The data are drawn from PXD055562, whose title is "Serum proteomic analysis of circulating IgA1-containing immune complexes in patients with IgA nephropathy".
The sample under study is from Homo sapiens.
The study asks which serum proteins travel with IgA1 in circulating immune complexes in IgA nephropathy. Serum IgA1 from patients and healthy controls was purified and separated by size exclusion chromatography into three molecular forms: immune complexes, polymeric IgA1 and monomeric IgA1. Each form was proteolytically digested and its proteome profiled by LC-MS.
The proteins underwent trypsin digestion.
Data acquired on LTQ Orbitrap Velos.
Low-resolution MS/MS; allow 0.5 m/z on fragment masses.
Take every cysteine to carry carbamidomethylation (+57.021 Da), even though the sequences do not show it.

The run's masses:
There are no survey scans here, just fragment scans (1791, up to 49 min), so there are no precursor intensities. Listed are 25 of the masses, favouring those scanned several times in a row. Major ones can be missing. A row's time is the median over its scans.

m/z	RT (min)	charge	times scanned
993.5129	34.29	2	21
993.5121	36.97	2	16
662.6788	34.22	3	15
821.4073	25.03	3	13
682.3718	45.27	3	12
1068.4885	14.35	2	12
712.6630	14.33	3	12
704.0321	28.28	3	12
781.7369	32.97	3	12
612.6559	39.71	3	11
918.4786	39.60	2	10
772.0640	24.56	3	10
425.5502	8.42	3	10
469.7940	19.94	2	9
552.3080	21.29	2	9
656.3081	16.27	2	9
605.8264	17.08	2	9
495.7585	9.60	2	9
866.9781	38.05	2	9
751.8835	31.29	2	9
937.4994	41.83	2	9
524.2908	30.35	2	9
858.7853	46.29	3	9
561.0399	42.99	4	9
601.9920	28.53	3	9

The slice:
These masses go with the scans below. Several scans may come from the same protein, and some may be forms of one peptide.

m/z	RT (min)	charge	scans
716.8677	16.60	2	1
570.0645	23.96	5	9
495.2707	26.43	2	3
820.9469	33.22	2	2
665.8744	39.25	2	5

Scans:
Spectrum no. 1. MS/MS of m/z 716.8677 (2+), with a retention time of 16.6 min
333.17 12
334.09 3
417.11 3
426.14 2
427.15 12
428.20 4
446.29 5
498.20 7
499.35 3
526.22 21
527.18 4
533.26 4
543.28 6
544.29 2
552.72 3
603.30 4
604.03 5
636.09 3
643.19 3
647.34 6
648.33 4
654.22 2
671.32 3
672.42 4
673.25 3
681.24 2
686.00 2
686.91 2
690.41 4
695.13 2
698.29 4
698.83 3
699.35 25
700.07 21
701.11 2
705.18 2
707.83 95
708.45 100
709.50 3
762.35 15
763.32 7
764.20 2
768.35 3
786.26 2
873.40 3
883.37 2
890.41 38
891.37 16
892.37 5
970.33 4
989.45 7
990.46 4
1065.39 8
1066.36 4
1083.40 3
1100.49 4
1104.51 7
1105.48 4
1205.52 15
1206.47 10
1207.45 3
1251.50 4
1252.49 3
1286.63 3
Peak annotations: {"y(3)": 333.17, "a(3)": 417.11, "b(3)-H2O": 427.15, "y(4)": 446.29, "y(5)": 533.26, "y(6)": 647.34, "precursor-H2O++": 707.83, "b(6)-H2O": 768.35, "b(6)": 786.26, "b(7)-NH3": 883.37, "b(9)-NH3": 1083.40, "b(9)": 1100.49, "b(11)": 1286.63}
Peptide: FHCELVNSLSVK
Confidence: 99%
Source protein: Zinc finger and BTB domain-containing protein 18 (ZBTB18, Q99592)

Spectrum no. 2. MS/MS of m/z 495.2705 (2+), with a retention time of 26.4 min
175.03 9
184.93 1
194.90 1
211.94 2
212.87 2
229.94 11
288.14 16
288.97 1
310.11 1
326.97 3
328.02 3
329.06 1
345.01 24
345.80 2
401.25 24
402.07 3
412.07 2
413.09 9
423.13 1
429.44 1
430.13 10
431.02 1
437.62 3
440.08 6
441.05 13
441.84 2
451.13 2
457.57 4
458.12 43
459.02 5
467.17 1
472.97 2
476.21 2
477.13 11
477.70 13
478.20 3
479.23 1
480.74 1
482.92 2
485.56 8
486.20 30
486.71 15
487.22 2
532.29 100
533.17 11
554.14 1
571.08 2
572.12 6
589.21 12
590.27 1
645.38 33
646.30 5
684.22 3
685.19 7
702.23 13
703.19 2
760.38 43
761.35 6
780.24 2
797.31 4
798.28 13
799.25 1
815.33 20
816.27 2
Peak annotations: {"y(1)": 175.03, "y(4)++": 229.94, "y(2)": 288.14, "y(3)-NH3": 328.02, "y(3)": 345.01, "b(4)": 401.25, "b(4) isotope": 402.07, "y(4)": 458.12, "y(4) isotope": 459.02, "precursor-H2O++": 486.20, "b(5)": 532.29, "b(5) isotope": 533.17, "y(5)-NH3": 572.12, "y(5)": 589.21, "y(5) isotope": 590.27, "b(6)": 645.38, "b(7)-H2O": 684.22, "b(7)": 702.23, "b(7) isotope": 703.19, "b(8)-H2O": 797.31, "b(8)": 815.33}
Peptide: [Acetyl]-MVAGMLGLR
Confidence: 90%
Source protein: Methyl-CpG-binding protein 2 (MECP2, P51608)

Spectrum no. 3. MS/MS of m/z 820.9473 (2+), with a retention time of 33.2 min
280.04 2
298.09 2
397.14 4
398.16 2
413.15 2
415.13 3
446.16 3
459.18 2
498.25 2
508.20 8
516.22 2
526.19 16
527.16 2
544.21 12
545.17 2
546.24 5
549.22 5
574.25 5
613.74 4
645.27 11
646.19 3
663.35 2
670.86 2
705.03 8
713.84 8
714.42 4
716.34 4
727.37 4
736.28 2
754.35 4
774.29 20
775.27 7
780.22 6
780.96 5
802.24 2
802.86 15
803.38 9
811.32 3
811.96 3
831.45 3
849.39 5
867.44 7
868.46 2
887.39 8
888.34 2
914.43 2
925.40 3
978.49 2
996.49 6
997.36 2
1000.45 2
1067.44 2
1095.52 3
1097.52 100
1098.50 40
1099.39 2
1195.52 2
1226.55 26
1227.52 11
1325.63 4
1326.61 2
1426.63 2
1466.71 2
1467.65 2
Peak annotations: {"b(4)-H2O": 397.14, "b(4)-H2O isotope": 398.16, "b(4)": 415.13, "b(5)-H2O": 526.19, "b(5) or y(4)": 544.21, "y(9)++": 549.22, "y(10)++": 613.74, "y(6)": 754.35, "b(7)": 774.29, "b(7) isotope": 775.27, "precursor-H2O++": 811.96, "y(7)-H2O": 849.39, "y(7)": 867.44, "y(7) isotope": 868.46, "b(8)": 887.39, "b(8) isotope": 888.34, "y(9)": 1097.52, "y(9) isotope": 1098.50, "y(10)": 1226.55, "y(10) isotope": 1227.52, "b(13)": 1466.71, "b(13) isotope": 1467.65}
Peptide: LLGMEDDIPLRRGR
Confidence: 98%
Source protein: Transient receptor potential cation channel subfamily M member 3 (TRPM3, Q9HCF6)

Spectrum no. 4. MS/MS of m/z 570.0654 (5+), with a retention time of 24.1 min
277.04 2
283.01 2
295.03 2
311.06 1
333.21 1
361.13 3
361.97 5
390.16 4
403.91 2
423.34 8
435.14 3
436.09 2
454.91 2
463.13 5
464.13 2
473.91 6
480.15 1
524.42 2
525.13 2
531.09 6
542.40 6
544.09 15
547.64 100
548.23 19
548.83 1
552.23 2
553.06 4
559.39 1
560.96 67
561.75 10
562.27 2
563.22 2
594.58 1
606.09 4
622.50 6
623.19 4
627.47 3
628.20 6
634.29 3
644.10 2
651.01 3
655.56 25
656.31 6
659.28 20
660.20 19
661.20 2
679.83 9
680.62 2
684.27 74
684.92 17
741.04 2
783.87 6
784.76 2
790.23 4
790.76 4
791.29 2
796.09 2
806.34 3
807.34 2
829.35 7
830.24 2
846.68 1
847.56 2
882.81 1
Peak annotations: {"y(3)": 435.14}
Peptide: TSREDMFSEKQDIPFVEQEDPYR
Confidence: 90%
Source protein: Transmembrane protein 131-like (TMEM131L, A2VDJ0)

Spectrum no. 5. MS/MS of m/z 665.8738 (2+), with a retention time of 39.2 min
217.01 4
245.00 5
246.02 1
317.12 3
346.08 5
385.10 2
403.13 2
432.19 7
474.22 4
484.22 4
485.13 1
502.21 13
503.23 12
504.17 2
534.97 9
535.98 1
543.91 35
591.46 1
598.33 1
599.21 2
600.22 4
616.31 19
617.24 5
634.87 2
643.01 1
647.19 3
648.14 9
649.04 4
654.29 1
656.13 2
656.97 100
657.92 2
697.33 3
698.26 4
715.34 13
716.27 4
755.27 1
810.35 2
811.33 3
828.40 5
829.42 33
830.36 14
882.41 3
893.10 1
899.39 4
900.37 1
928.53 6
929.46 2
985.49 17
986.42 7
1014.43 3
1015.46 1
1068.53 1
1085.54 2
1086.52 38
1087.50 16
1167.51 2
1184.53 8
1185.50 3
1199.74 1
Peak annotations: {"a(2)": 217.01, "b(2)": 245.00, "a(4)": 474.22, "b(4)": 502.21, "y(9)-H2O++": 534.97, "y(9)++": 543.91, "precursor-H2O++": 656.97, "b(6)-H2O": 698.26, "y(7)": 829.42, "y(9)": 1086.52, "y(9) isotope": 1087.50, "b(10)": 1184.53, "b(10) isotope": 1185.50}
Peptide: M[Oxidation]PQEITNKILK
Confidence: 60%
Also possible: MP[Oxidation]QEITNKILK (confidence 15%)
Positional isomers that this scan does not fully resolve.
Source protein: Bile acid receptor (NR1H4, Q96RI1), if the peptide is right

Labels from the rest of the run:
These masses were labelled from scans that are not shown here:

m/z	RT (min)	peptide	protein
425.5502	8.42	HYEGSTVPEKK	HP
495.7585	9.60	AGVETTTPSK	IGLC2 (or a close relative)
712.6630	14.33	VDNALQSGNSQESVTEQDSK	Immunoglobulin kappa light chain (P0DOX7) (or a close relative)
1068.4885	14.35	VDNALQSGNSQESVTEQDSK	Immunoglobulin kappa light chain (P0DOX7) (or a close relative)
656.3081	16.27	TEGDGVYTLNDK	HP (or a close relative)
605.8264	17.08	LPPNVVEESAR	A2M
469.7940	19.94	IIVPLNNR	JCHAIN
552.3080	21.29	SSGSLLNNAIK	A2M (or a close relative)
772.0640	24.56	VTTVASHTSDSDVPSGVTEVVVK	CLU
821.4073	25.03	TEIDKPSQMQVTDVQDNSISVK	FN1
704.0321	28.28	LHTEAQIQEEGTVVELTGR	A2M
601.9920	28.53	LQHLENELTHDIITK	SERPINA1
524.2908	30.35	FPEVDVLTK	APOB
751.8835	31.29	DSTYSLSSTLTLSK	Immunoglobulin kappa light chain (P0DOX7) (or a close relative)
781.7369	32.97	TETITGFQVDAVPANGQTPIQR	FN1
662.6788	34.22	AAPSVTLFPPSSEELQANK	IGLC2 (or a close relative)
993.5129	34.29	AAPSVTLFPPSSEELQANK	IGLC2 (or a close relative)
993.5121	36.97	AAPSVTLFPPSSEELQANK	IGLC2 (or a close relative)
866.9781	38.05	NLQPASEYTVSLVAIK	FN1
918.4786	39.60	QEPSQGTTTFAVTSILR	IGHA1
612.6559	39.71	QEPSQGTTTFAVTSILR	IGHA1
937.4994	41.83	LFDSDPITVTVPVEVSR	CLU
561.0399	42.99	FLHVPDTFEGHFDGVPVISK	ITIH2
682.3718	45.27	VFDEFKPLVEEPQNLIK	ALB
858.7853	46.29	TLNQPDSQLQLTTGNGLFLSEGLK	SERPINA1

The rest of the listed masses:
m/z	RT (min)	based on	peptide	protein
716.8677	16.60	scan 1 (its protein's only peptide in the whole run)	FHCELVNSLSVK	ZBTB18 (rests on one peptide)
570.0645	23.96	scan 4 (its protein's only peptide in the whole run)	TSREDMFSEKQDIPFVEQEDPYR	TMEM131L (rests on one peptide)
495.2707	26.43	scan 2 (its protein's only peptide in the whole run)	[Acetyl]-MVAGMLGLR	MECP2 (rests on one peptide)
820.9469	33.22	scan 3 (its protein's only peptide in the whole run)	LLGMEDDIPLRRGR	TRPM3 (rests on one peptide)
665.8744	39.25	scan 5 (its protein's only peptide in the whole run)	M[Oxidation]PQEITNKILK (uncertain)	NR1H4, if the peptide is right (rests on one peptide)